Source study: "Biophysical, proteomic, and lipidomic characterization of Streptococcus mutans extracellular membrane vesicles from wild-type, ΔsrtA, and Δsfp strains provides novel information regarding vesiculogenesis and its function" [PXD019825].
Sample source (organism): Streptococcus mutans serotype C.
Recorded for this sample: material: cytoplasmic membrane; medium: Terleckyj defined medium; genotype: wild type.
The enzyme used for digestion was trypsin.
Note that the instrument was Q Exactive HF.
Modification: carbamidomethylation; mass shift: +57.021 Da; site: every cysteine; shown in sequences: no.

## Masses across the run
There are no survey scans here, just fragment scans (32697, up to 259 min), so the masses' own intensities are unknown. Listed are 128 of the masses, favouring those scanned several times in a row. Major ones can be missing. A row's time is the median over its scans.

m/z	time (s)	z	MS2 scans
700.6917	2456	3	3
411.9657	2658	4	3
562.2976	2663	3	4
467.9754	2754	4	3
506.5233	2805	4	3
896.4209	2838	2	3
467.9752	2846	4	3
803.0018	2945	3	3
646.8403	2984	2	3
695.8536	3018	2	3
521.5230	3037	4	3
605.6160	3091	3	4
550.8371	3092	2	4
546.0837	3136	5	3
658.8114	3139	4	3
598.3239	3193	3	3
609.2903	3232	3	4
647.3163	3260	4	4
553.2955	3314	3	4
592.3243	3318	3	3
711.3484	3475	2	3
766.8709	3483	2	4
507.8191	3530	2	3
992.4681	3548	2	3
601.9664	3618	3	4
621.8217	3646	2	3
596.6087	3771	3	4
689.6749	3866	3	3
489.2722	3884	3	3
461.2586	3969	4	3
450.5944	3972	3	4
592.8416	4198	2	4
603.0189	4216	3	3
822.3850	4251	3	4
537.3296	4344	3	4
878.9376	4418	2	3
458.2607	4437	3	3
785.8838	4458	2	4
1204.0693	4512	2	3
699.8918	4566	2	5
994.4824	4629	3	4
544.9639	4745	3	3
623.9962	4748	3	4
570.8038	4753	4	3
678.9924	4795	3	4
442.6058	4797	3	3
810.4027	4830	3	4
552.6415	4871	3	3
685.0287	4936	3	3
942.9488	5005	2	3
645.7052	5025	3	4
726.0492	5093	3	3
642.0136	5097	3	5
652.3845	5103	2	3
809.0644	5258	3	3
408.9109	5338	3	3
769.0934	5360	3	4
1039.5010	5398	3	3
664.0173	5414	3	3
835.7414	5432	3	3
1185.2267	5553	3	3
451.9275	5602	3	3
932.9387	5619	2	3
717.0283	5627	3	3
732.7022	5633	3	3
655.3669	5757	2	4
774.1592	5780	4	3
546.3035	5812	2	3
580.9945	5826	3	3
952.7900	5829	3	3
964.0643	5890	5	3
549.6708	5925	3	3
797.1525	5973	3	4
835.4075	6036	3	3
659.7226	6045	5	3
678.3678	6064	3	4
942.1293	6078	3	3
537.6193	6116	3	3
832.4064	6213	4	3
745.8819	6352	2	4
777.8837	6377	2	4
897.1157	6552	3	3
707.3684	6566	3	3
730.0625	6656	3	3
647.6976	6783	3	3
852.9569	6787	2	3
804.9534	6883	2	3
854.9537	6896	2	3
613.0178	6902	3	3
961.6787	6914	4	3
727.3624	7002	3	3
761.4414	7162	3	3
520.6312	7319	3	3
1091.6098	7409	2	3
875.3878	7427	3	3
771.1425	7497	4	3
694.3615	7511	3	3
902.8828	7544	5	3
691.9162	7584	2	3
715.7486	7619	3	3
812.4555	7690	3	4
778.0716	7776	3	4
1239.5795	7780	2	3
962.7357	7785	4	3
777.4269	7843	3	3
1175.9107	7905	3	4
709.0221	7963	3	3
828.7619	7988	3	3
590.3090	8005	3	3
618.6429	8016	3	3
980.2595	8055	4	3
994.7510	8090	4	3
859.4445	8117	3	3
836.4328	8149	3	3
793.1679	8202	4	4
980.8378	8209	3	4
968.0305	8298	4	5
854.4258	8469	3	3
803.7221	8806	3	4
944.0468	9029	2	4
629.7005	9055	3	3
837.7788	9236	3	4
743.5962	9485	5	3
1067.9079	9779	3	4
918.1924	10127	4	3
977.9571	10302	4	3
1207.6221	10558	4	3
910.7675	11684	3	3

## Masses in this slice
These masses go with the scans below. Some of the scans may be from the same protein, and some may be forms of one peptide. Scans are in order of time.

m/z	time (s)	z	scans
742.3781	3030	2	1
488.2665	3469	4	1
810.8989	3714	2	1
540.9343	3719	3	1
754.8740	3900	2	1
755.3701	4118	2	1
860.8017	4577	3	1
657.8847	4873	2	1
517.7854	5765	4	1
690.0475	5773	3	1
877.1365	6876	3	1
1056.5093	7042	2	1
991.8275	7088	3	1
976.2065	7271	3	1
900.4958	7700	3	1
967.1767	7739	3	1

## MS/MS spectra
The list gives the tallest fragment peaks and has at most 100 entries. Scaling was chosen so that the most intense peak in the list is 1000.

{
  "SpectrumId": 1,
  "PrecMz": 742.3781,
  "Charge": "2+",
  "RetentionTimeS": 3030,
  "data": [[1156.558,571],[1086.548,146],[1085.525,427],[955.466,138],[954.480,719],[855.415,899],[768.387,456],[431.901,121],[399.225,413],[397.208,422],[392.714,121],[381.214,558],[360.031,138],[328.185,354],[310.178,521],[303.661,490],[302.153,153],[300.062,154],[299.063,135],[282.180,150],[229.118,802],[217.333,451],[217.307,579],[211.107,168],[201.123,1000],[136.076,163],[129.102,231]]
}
Peak annotations:
  129.102 y1-18
  136.076 immonium Y
  201.123 a2
  211.107 b2-18
  229.118 b2
  302.153 int(VAM)
  310.178 b3-18
  328.185 b3
  381.214 b4-18
  397.208 y3
  399.225 b4
  768.387 y7
  855.415 y8
  954.480 y9
  1085.525 y10
  1156.558 y11
Best candidate: EVVAMVSGQSVYSK [confident]
From: Peptide chain release factor 1 (prfA, Q8DU64)

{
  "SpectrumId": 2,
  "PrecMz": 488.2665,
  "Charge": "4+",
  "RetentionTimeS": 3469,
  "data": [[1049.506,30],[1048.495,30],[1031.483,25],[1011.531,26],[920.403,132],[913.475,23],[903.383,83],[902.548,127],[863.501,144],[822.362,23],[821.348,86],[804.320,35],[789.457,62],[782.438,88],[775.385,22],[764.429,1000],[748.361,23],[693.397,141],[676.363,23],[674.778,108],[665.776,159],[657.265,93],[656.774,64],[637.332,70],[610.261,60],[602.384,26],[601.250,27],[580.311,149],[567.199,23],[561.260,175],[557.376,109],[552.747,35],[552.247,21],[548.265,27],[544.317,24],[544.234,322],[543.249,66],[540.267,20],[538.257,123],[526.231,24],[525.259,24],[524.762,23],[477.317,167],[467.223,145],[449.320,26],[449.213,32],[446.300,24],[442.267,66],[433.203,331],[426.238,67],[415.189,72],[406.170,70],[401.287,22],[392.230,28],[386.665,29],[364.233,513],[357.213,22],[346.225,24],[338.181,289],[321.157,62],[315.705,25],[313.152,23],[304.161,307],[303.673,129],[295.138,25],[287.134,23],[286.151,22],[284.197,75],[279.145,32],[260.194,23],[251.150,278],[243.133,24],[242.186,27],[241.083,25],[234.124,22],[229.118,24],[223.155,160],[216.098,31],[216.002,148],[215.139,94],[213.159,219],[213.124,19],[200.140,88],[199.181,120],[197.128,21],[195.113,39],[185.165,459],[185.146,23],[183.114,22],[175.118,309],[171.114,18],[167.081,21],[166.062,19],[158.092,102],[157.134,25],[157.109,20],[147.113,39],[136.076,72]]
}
Peak annotations:
  157.109 y1-18
  158.092 y1-17
  175.118 y1
  199.181 a2
  286.151 y2-18
  287.134 y2-17
  295.138 int(PTN-18)
  304.161 y2
  313.152 int(PTN)
  346.225 b3-18
  357.213 int(KVE)
  364.233 b3
  415.189 y3-18
  433.203 y3
  449.320 a4
  477.317 b4
  524.762 y8^2
  525.259 y8^2 13C
  543.249 y4-18
  544.234 y4-17
  561.260 y4
  789.457 b7
  804.320 y6-17
  821.348 y6
  902.548 b8
  903.383 y7-17
  920.403 y7
  1031.483 y8-17
  1048.495 y8
  1049.506 y8 13C
Best candidate: IIHLPTNIKVEMQEER [confident]
From: Peptide chain release factor 1 (prfA, Q8DU64)

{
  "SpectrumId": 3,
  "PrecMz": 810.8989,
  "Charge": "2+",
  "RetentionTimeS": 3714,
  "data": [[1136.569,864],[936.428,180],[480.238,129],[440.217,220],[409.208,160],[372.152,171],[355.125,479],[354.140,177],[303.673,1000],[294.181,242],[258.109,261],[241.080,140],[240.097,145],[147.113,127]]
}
Peak annotations:
  147.113 y1
  240.097 b2-18
  241.080 b2-17
  258.109 b2
  294.181 y2
  354.140 b3-18
  355.125 b3-17
  372.152 b3
  409.208 y3
  480.238 y4
  936.428 y8
  1136.569 y10
Best candidate: QENISLEQAQADFK [confident]
From: Copper-exporting P-type ATPase (copA, Q8DVP6)

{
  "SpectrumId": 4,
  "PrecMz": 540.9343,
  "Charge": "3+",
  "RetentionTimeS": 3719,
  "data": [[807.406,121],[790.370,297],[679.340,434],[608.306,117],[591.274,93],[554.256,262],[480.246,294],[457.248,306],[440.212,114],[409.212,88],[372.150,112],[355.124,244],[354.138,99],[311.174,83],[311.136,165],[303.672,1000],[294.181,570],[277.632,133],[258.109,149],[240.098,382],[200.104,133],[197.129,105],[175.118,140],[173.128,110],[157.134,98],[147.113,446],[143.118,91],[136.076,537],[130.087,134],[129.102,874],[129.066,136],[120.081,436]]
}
Same neutral mass as scan 3, at another charge and at about the same time. Shared peaks include that scan's b2, b3, y1, y2, y3 and y4.
Peak annotations:
  120.081 immonium F
  129.102 y1-18
  130.087 y1-17
  147.113 y1
  200.104 int(QA)
  240.098 b2-18
  258.109 b2
  294.181 y2
  354.138 b3-18
  355.124 b3-17
  372.150 b3
  409.212 y3
  480.246 y4
  554.256 b5-18
  591.274 y5-17
  608.306 y5
  679.340 y6
  790.370 y7-17
  807.406 y7
Best candidate: QENISLEQAQADFK [confident]
From: Copper-exporting P-type ATPase (copA, Q8DVP6)

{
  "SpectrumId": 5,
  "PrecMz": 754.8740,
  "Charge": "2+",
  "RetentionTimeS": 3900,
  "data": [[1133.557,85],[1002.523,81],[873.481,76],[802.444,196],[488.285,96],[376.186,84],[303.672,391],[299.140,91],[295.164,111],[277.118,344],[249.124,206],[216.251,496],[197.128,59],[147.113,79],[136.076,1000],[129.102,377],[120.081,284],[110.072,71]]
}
Peak annotations:
  120.081 immonium F
  129.102 y1-18
  147.113 y1
  249.124 a2
  277.118 b2
  376.186 b3
  802.444 y9
  873.481 y10
  1002.523 y11
  1133.557 y12
Best candidate: FEVMEASANGVGGLK [probable]
From: Peptide chain release factor 1 (prfA, Q8DU64)

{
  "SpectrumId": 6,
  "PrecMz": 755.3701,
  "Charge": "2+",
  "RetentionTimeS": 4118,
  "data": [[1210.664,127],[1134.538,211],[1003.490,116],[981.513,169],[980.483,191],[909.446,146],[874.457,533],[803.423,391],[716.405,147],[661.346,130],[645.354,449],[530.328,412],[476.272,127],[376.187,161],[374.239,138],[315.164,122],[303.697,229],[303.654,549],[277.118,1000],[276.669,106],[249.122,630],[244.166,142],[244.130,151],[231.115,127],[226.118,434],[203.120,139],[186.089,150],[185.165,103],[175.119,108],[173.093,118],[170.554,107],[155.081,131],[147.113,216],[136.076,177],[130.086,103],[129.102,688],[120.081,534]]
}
Compared with scan 5, this peptide measures about 0.99 Da heavier. The peaks in common include scan 5's b2, b3 and y1. Moved by the same mass: that scan's y9 to 803.423, y10 to 874.457, y12 to 1134.538.
Peak annotations:
  120.081 immonium F
  129.102 y1-18
  130.086 y1-17
  147.113 y1
  203.120 int(VM-28)
  231.115 int(VM)
  249.122 a2
  277.118 b2
  374.239 y4
  376.187 b3
  530.328 y6
  645.354 y7
  803.423 y9
  874.457 y10
  1003.490 y11
  1134.538 y12
Best candidate: FEVMEASAN(+0.98)GVGGLK [confident]
From: Peptide chain release factor 1 (prfA, Q8DU64)

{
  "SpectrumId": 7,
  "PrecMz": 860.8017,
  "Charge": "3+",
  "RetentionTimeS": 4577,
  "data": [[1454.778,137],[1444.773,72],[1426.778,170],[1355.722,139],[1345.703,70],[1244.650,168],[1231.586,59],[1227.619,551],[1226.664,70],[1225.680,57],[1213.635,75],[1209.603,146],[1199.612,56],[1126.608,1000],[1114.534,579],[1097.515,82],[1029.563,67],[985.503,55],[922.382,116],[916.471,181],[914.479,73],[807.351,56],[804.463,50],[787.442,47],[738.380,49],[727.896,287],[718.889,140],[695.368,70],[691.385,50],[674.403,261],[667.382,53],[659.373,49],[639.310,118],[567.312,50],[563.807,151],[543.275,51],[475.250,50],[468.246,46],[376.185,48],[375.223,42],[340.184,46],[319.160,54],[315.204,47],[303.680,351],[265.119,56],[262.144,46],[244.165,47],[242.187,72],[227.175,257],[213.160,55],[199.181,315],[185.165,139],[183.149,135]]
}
Peak annotations:
  199.181 int(LI-28)
  227.175 int(LI)
  242.187 int(IK)
  262.144 y2
  319.160 y3
  340.184 int(PIE)
  468.246 int(PIEQ)
  543.275 y5-17
  563.807 y10^2
  567.312 int(PIEQV)
  659.373 y6
  667.382 b6-17
  695.368 int(PIEQVQ)
  718.889 b13-18^2
  727.896 b13^2
  787.442 y7
  916.471 y8
  985.503 b9
  1029.563 y9
  1097.515 b10-17
  1114.534 b10
  1126.608 y10
  1209.603 b11-18
  1225.680 y11
  1227.619 b11
  1355.722 b12
  1454.778 b13
Best candidate: EATLIRDGEEIKVPIEQVQIGDK [confident]
From: Copper-exporting P-type ATPase (copA, Q8DVP6)

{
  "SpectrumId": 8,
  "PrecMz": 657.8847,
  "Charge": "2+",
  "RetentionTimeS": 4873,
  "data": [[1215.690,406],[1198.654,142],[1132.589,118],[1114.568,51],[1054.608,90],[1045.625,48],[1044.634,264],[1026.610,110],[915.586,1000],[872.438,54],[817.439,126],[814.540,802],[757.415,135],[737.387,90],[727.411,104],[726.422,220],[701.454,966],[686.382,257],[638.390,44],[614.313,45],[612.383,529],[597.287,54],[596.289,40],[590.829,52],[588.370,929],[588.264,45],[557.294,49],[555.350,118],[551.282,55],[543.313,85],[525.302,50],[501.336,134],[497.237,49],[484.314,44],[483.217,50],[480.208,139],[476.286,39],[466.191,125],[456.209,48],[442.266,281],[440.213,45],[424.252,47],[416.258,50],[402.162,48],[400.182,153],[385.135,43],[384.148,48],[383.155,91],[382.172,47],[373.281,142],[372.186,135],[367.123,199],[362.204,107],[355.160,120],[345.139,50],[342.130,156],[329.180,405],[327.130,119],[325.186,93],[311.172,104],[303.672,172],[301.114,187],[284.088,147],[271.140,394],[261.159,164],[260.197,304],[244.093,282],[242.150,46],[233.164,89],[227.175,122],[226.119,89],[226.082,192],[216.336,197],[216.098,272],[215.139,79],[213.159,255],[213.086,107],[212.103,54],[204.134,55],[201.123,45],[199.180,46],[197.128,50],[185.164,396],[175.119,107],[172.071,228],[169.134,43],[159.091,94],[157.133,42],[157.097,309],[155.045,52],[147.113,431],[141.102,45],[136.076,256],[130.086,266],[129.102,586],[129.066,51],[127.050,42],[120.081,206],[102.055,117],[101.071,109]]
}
Peak annotations:
  101.071 immonium Q
  102.055 immonium E
  129.102 a2
  130.086 y1-17
  147.113 y1
  157.097 b2
  172.071 int(GN)
  197.128 int(TL-18)
  199.180 int(LL-28)
  201.123 int(LS)
  215.139 int(TL)
  216.098 int(SQ)
  226.082 int(NE-18)
  227.175 int(LL)
  242.150 int(QI)
  244.093 int(NE)
  260.197 y2
  271.140 b3
  301.114 int(GNE)
  311.172 int(LSQ-18)
  327.130 int(NET-18)
  329.180 int(LSQ)
  345.139 int(NET)
  372.186 a4
  373.281 y3
  382.172 b4-18
  383.155 b4-17
  400.182 b4
  402.162 int(GNET)
  442.266 int(LLSQ)
  483.217 b5-18
  484.314 y4-17
  501.336 y4
  588.370 y5
  597.287 b6-17
  614.313 b6
  701.454 y6
  814.540 y7
  915.586 y8
  1026.610 y9-18
  1044.634 y9
  1215.690 y11
Best candidate: VGNETLLSQIIK [confident]
From: Copper-exporting P-type ATPase (copA, Q8DVP6)
Further peaks fit a co-eluting peptide: IFIKGEEISDLNPVQLR, charge 3, m/z 657.70; its peaks: y1 175.119, b2 261.159, y3 416.258, y5 612.383, y6 726.422, b7 817.439, b10 1132.589

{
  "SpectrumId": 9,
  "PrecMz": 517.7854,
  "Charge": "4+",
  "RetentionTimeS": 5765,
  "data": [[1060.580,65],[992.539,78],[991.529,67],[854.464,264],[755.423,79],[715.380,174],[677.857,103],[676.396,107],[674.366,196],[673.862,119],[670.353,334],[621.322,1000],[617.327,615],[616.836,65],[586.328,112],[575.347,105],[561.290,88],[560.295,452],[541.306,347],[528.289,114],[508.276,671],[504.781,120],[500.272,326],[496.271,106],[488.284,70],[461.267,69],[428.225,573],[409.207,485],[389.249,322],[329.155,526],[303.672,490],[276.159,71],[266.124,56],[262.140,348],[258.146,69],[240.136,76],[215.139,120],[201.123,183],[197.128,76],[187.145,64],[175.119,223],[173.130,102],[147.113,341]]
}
Peak annotations:
  147.113 y1
  187.145 int(TI-28)
  197.128 int(TI-18)
  215.139 int(TI)
  262.140 y2
  266.124 int(HQ)
  329.155 b3
  409.207 y3
  428.225 b4
  496.271 b9^2
  508.276 y4
  541.306 b5
  560.295 b10^2
  616.836 b11^2
  670.353 b6
  673.862 b12^2
  715.380 b13-18^2
  854.464 b8
  991.529 b9
  992.539 b9 13C
  1060.580 y9-17
Best candidate: RGDVLELAHQINTIVFDK [confident]
From: Copper-exporting P-type ATPase (copA, Q8DVP6)

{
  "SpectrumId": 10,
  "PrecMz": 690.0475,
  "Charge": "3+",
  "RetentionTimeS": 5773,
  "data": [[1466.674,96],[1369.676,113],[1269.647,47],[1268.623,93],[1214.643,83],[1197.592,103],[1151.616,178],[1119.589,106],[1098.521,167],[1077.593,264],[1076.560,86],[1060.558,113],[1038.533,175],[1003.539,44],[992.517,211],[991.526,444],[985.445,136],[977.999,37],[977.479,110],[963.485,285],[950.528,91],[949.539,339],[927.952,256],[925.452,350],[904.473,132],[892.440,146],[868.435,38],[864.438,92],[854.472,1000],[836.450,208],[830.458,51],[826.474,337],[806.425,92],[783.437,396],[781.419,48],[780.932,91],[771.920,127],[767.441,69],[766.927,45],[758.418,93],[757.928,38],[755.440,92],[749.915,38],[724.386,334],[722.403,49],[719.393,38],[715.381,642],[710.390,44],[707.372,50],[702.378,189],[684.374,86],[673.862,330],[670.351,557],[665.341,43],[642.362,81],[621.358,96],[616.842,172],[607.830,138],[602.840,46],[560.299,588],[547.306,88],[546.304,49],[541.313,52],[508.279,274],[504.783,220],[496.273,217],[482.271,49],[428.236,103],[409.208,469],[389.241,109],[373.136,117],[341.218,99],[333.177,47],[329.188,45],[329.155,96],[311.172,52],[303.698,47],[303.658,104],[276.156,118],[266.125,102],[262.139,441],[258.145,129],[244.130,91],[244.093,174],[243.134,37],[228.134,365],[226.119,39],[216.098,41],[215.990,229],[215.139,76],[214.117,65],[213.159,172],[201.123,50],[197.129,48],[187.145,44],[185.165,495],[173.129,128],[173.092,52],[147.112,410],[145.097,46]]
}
Same neutral mass as scan 9, at another charge and at about the same time. Shared peaks include scan 9's b9^2, b10^2, b11^2, b12^2, y1, y2, y3 and y4.
Peak annotations:
  147.112 y1
  185.165 int(VL-28)
  187.145 int(TI-28)
  197.129 int(TI-18)
  213.159 int(VL)
  215.139 int(TI)
  216.098 int(NT)
  228.134 int(IN)
  243.134 int(LE)
  244.130 y2-18
  262.139 y2
  266.125 int(HQ)
  329.155 b3
  409.208 y3
  496.273 b9^2
  508.279 y4
  541.313 b5
  560.299 b10^2
  607.830 y10^2
  616.842 b11^2
  621.358 y5
  665.341 b12-17^2
  670.351 b6
  673.862 b12^2
  684.374 prec-17^3
  715.381 b13-18^2
  722.403 y6
  724.386 b13^2
  755.440 a7
  771.920 b14-18^2
  780.932 b14^2
  783.437 b7
  826.474 a8
  830.458 b15^2
  836.450 y7
  854.472 b8
  949.539 y8
  991.526 b9
  1060.558 y9-17
  1077.593 y9
  1119.589 b10
  1214.643 y10
Best candidate: RGDVLELAHQINTIVFDK [confident]
From: Copper-exporting P-type ATPase (copA, Q8DVP6)
Further peaks fit a co-eluting peptide: TAAGDTLEAAYVNATATIGEK, charge 3, m/z 689.68; its peaks: b2 173.092, y2 276.156, y3 333.177, y5 547.306, y7 719.393, y9 904.473, y10 1003.539

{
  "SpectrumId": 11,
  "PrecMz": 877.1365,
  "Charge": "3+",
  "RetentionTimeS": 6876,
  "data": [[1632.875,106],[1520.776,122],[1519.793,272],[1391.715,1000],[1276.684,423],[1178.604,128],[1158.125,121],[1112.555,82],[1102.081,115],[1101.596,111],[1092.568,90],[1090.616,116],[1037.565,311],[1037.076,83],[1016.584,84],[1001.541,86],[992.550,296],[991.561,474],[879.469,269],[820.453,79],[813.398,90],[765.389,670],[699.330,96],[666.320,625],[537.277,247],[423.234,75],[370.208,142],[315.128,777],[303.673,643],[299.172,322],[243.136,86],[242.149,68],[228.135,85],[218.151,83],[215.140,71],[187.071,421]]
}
Peak annotations: none
Best candidate: none found

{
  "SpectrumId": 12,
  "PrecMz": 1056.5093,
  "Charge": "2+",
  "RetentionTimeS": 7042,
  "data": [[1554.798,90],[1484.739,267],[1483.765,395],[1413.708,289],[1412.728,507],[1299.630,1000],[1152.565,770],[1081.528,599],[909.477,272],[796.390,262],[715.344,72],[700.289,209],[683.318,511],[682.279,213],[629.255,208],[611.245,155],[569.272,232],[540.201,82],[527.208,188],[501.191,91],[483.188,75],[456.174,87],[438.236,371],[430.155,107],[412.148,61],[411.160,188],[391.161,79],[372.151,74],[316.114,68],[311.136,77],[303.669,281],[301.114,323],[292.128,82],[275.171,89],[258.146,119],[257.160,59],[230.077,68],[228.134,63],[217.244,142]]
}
Peak annotations:
  228.134 int(LN)
  230.077 int(GGD)
  257.160 y2-18
  258.146 y2-17
  275.171 y2
  292.128 int(YQ)
  301.114 int(AGGD)
  316.114 int(DEA)
  391.161 int(FAGD)
  411.160 b6-18
  438.236 y3
  540.201 b7-18
  569.272 y4
  611.245 b8-18
  629.255 b8
  682.279 b9-18
  683.318 y5
  700.289 b9
  796.390 y6
  909.477 y7
  1081.528 y9
  1152.565 y10
  1299.630 y11
  1412.728 y12
  1483.765 y13
  1554.798 y14
Best candidate: GAAGGDEAALFAGDLLNMYQK [confident]
From: Peptide chain release factor 1 (prfA, Q8DU64)

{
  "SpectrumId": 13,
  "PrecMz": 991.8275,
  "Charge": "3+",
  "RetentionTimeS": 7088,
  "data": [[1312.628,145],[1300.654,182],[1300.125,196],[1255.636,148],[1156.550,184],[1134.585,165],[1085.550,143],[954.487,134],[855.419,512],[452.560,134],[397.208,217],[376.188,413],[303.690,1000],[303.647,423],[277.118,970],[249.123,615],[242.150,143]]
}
Against scan 1, the neutral mass is about 1489.72 Da heavier. Recurring here: that scan's y3, y8 and y9.
Peak annotations:
  249.123 a2
  277.118 b2
  376.188 b3
  397.208 y3
  855.419 y8
  954.487 y9
  1255.636 y12
Best candidate: FEVMEASANGVGGLKEVVAMVSGQSVYSK [probable]
From: Peptide chain release factor 1 (prfA, Q8DU64)

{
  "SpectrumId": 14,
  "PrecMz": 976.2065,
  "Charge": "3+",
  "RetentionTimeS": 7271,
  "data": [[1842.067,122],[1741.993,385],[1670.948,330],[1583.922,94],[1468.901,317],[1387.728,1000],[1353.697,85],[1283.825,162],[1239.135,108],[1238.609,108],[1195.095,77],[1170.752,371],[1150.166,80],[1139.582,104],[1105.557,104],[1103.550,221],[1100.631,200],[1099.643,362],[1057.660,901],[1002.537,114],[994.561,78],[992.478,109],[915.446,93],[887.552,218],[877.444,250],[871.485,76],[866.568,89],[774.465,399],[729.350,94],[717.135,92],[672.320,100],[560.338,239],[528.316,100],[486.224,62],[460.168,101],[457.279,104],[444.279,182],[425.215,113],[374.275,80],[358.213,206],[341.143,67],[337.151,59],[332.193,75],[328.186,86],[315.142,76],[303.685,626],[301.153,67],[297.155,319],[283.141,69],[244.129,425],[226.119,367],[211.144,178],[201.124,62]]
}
Peak annotations:
  211.144 int(PI)
  226.119 b3-18
  244.129 b3
  297.155 b4-18
  358.213 int(PIF)
  374.275 y3
  425.215 b5-18
  444.279 y8^2
  457.279 int(PIFV)
  528.316 int(PIFVA)
  560.338 y5
  729.350 b8
  774.465 y7
  887.552 y8
  994.561 y19^2
  1057.660 y10
  1099.643 y21^2
  1150.166 y22^2
  1170.752 y11
  1283.825 y12
  1468.901 y14
  1583.922 y15
  1670.948 y16
  1741.993 y17
Best candidate: AATAQGQTPIFVASDGQLLGLITIADKVK [probable]
From: Copper-exporting P-type ATPase (copA, Q8DVP6)
Further peaks fit a co-eluting peptide: VSDEQLWQVLDIAQASDFVNQKPGKLDAQVEAFGR, charge 4, m/z 976.25; its peaks: b6 672.320, y8 877.444, y9 992.478, y10 1105.557, y13 1387.728

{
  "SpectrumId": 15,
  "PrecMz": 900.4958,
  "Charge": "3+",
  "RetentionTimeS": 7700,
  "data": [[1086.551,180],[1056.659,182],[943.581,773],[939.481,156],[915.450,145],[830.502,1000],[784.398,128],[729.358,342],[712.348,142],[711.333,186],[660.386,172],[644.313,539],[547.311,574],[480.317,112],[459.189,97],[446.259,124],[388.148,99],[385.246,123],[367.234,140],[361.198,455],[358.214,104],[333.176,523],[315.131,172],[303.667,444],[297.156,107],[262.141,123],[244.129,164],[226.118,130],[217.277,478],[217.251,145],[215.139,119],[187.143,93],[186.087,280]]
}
Peak annotations:
  186.087 int(QG)
  187.143 int(IT-28)
  215.139 int(IT)
  226.118 b3-18
  244.129 b3
  262.141 y2
  297.156 b4-18
  333.176 y3
  358.214 int(PIF)
  385.246 int(GLIT)
  388.148 int(SDGQ)
  446.259 y4
  547.311 y5
  660.386 y6
  711.333 b8-18
  729.358 b8
  830.502 y8
  939.481 b10
  943.581 y9
  1056.659 y10
  1086.551 b11
Best candidate: AATAQGQTPIFVASDGQLLGLITIADK [probable]
From: Copper-exporting P-type ATPase (copA, Q8DVP6)

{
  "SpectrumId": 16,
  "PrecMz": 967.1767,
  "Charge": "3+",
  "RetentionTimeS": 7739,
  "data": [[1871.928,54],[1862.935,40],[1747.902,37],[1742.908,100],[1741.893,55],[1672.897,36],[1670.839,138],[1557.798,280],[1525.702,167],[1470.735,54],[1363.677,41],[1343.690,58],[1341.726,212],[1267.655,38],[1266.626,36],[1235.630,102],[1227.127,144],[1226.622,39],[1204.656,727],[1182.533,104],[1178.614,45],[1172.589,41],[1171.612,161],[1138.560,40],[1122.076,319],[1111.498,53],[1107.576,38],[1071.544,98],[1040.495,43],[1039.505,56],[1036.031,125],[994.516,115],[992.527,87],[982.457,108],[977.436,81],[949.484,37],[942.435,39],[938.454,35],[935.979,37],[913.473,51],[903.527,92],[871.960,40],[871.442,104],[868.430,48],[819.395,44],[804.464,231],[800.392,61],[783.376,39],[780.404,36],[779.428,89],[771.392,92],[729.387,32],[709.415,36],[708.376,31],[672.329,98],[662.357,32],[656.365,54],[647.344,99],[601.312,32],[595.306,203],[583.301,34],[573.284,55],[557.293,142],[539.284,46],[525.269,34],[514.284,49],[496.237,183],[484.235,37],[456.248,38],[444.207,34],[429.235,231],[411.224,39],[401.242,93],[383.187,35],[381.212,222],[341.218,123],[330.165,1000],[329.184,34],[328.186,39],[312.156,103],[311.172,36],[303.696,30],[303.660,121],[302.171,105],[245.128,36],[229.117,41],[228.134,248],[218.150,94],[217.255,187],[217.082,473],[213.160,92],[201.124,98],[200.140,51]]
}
Peak annotations:
  200.140 y2-18
  201.124 y2-17
  213.160 int(LV)
  217.082 b2
  218.150 y2
  228.134 int(VQ)
  229.117 int(DL)
  302.171 a3
  311.172 int(QVT-18)
  312.156 b3-18
  328.186 int(DLV)
  329.184 int(QVT)
  330.165 b3
  341.218 int(LVQ)
  381.212 y3
  401.242 a4
  411.224 b4-18
  429.235 b4
  456.248 int(DLVQ)
  496.237 y4
  539.284 b5-18
  557.293 b5
  595.306 y5
  656.365 b6
  662.357 y12-18^2
  779.428 y7
  935.979 y17^2
  992.527 y18^2
  994.516 y9
  1036.031 y19^2
  1071.544 y20^2
  1122.076 y21^2
  1171.612 y22^2
  1204.656 y11
  1226.622 y23-18^2
  1227.127 y23-17^2
  1235.630 y23^2
  1341.726 b13
  1470.735 y13
  1557.798 b15
  1741.893 y16
  1742.908 y16 13C
Best candidate: TDLVQVTASLEALSEHPLSQAIVDYAK with an M+1 precursor [confident]
From: Copper-exporting P-type ATPase (copA, Q8DVP6)

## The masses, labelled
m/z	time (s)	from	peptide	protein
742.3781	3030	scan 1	EVVAMVSGQSVYSK	prfA
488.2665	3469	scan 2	IIHLPTNIKVEMQEER	prfA
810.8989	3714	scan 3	QENISLEQAQADFK	copA
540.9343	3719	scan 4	QENISLEQAQADFK	copA
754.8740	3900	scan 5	FEVMEASANGVGGLK	prfA
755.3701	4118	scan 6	FEVMEASAN(+0.98)GVGGLK	prfA
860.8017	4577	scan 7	EATLIRDGEEIKVPIEQVQIGDK	copA
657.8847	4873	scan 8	VGNETLLSQIIK	copA
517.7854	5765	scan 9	RGDVLELAHQINTIVFDK	copA
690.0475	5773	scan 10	RGDVLELAHQINTIVFDK	copA
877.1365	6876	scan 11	no label	-
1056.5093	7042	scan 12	GAAGGDEAALFAGDLLNMYQK	prfA
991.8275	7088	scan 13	FEVMEASANGVGGLKEVVAMVSGQSVYSK	prfA
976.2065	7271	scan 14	AATAQGQTPIFVASDGQLLGLITIADKVK	copA
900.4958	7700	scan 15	AATAQGQTPIFVASDGQLLGLITIADK	copA
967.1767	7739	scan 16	TDLVQVTASLEALSEHPLSQAIVDYAK with an M+1 precursor	copA

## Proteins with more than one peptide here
- Scans 1, 2, 5, 6, 12 and 13: 5 peptides of Peptide chain release factor 1 (prfA, Q8DU64). These scans cover residues 119-139, 148-176 and 247-262 of its 359 residues.
- Scans 3, 4, 7, 8, 9, 10, 14, 15 and 16: 7 peptides of Copper-exporting P-type ATPase (copA, Q8DVP6). These scans cover residues 235-257, 317-328, 417-434, 455-481 and 520-562 of its 742 residues.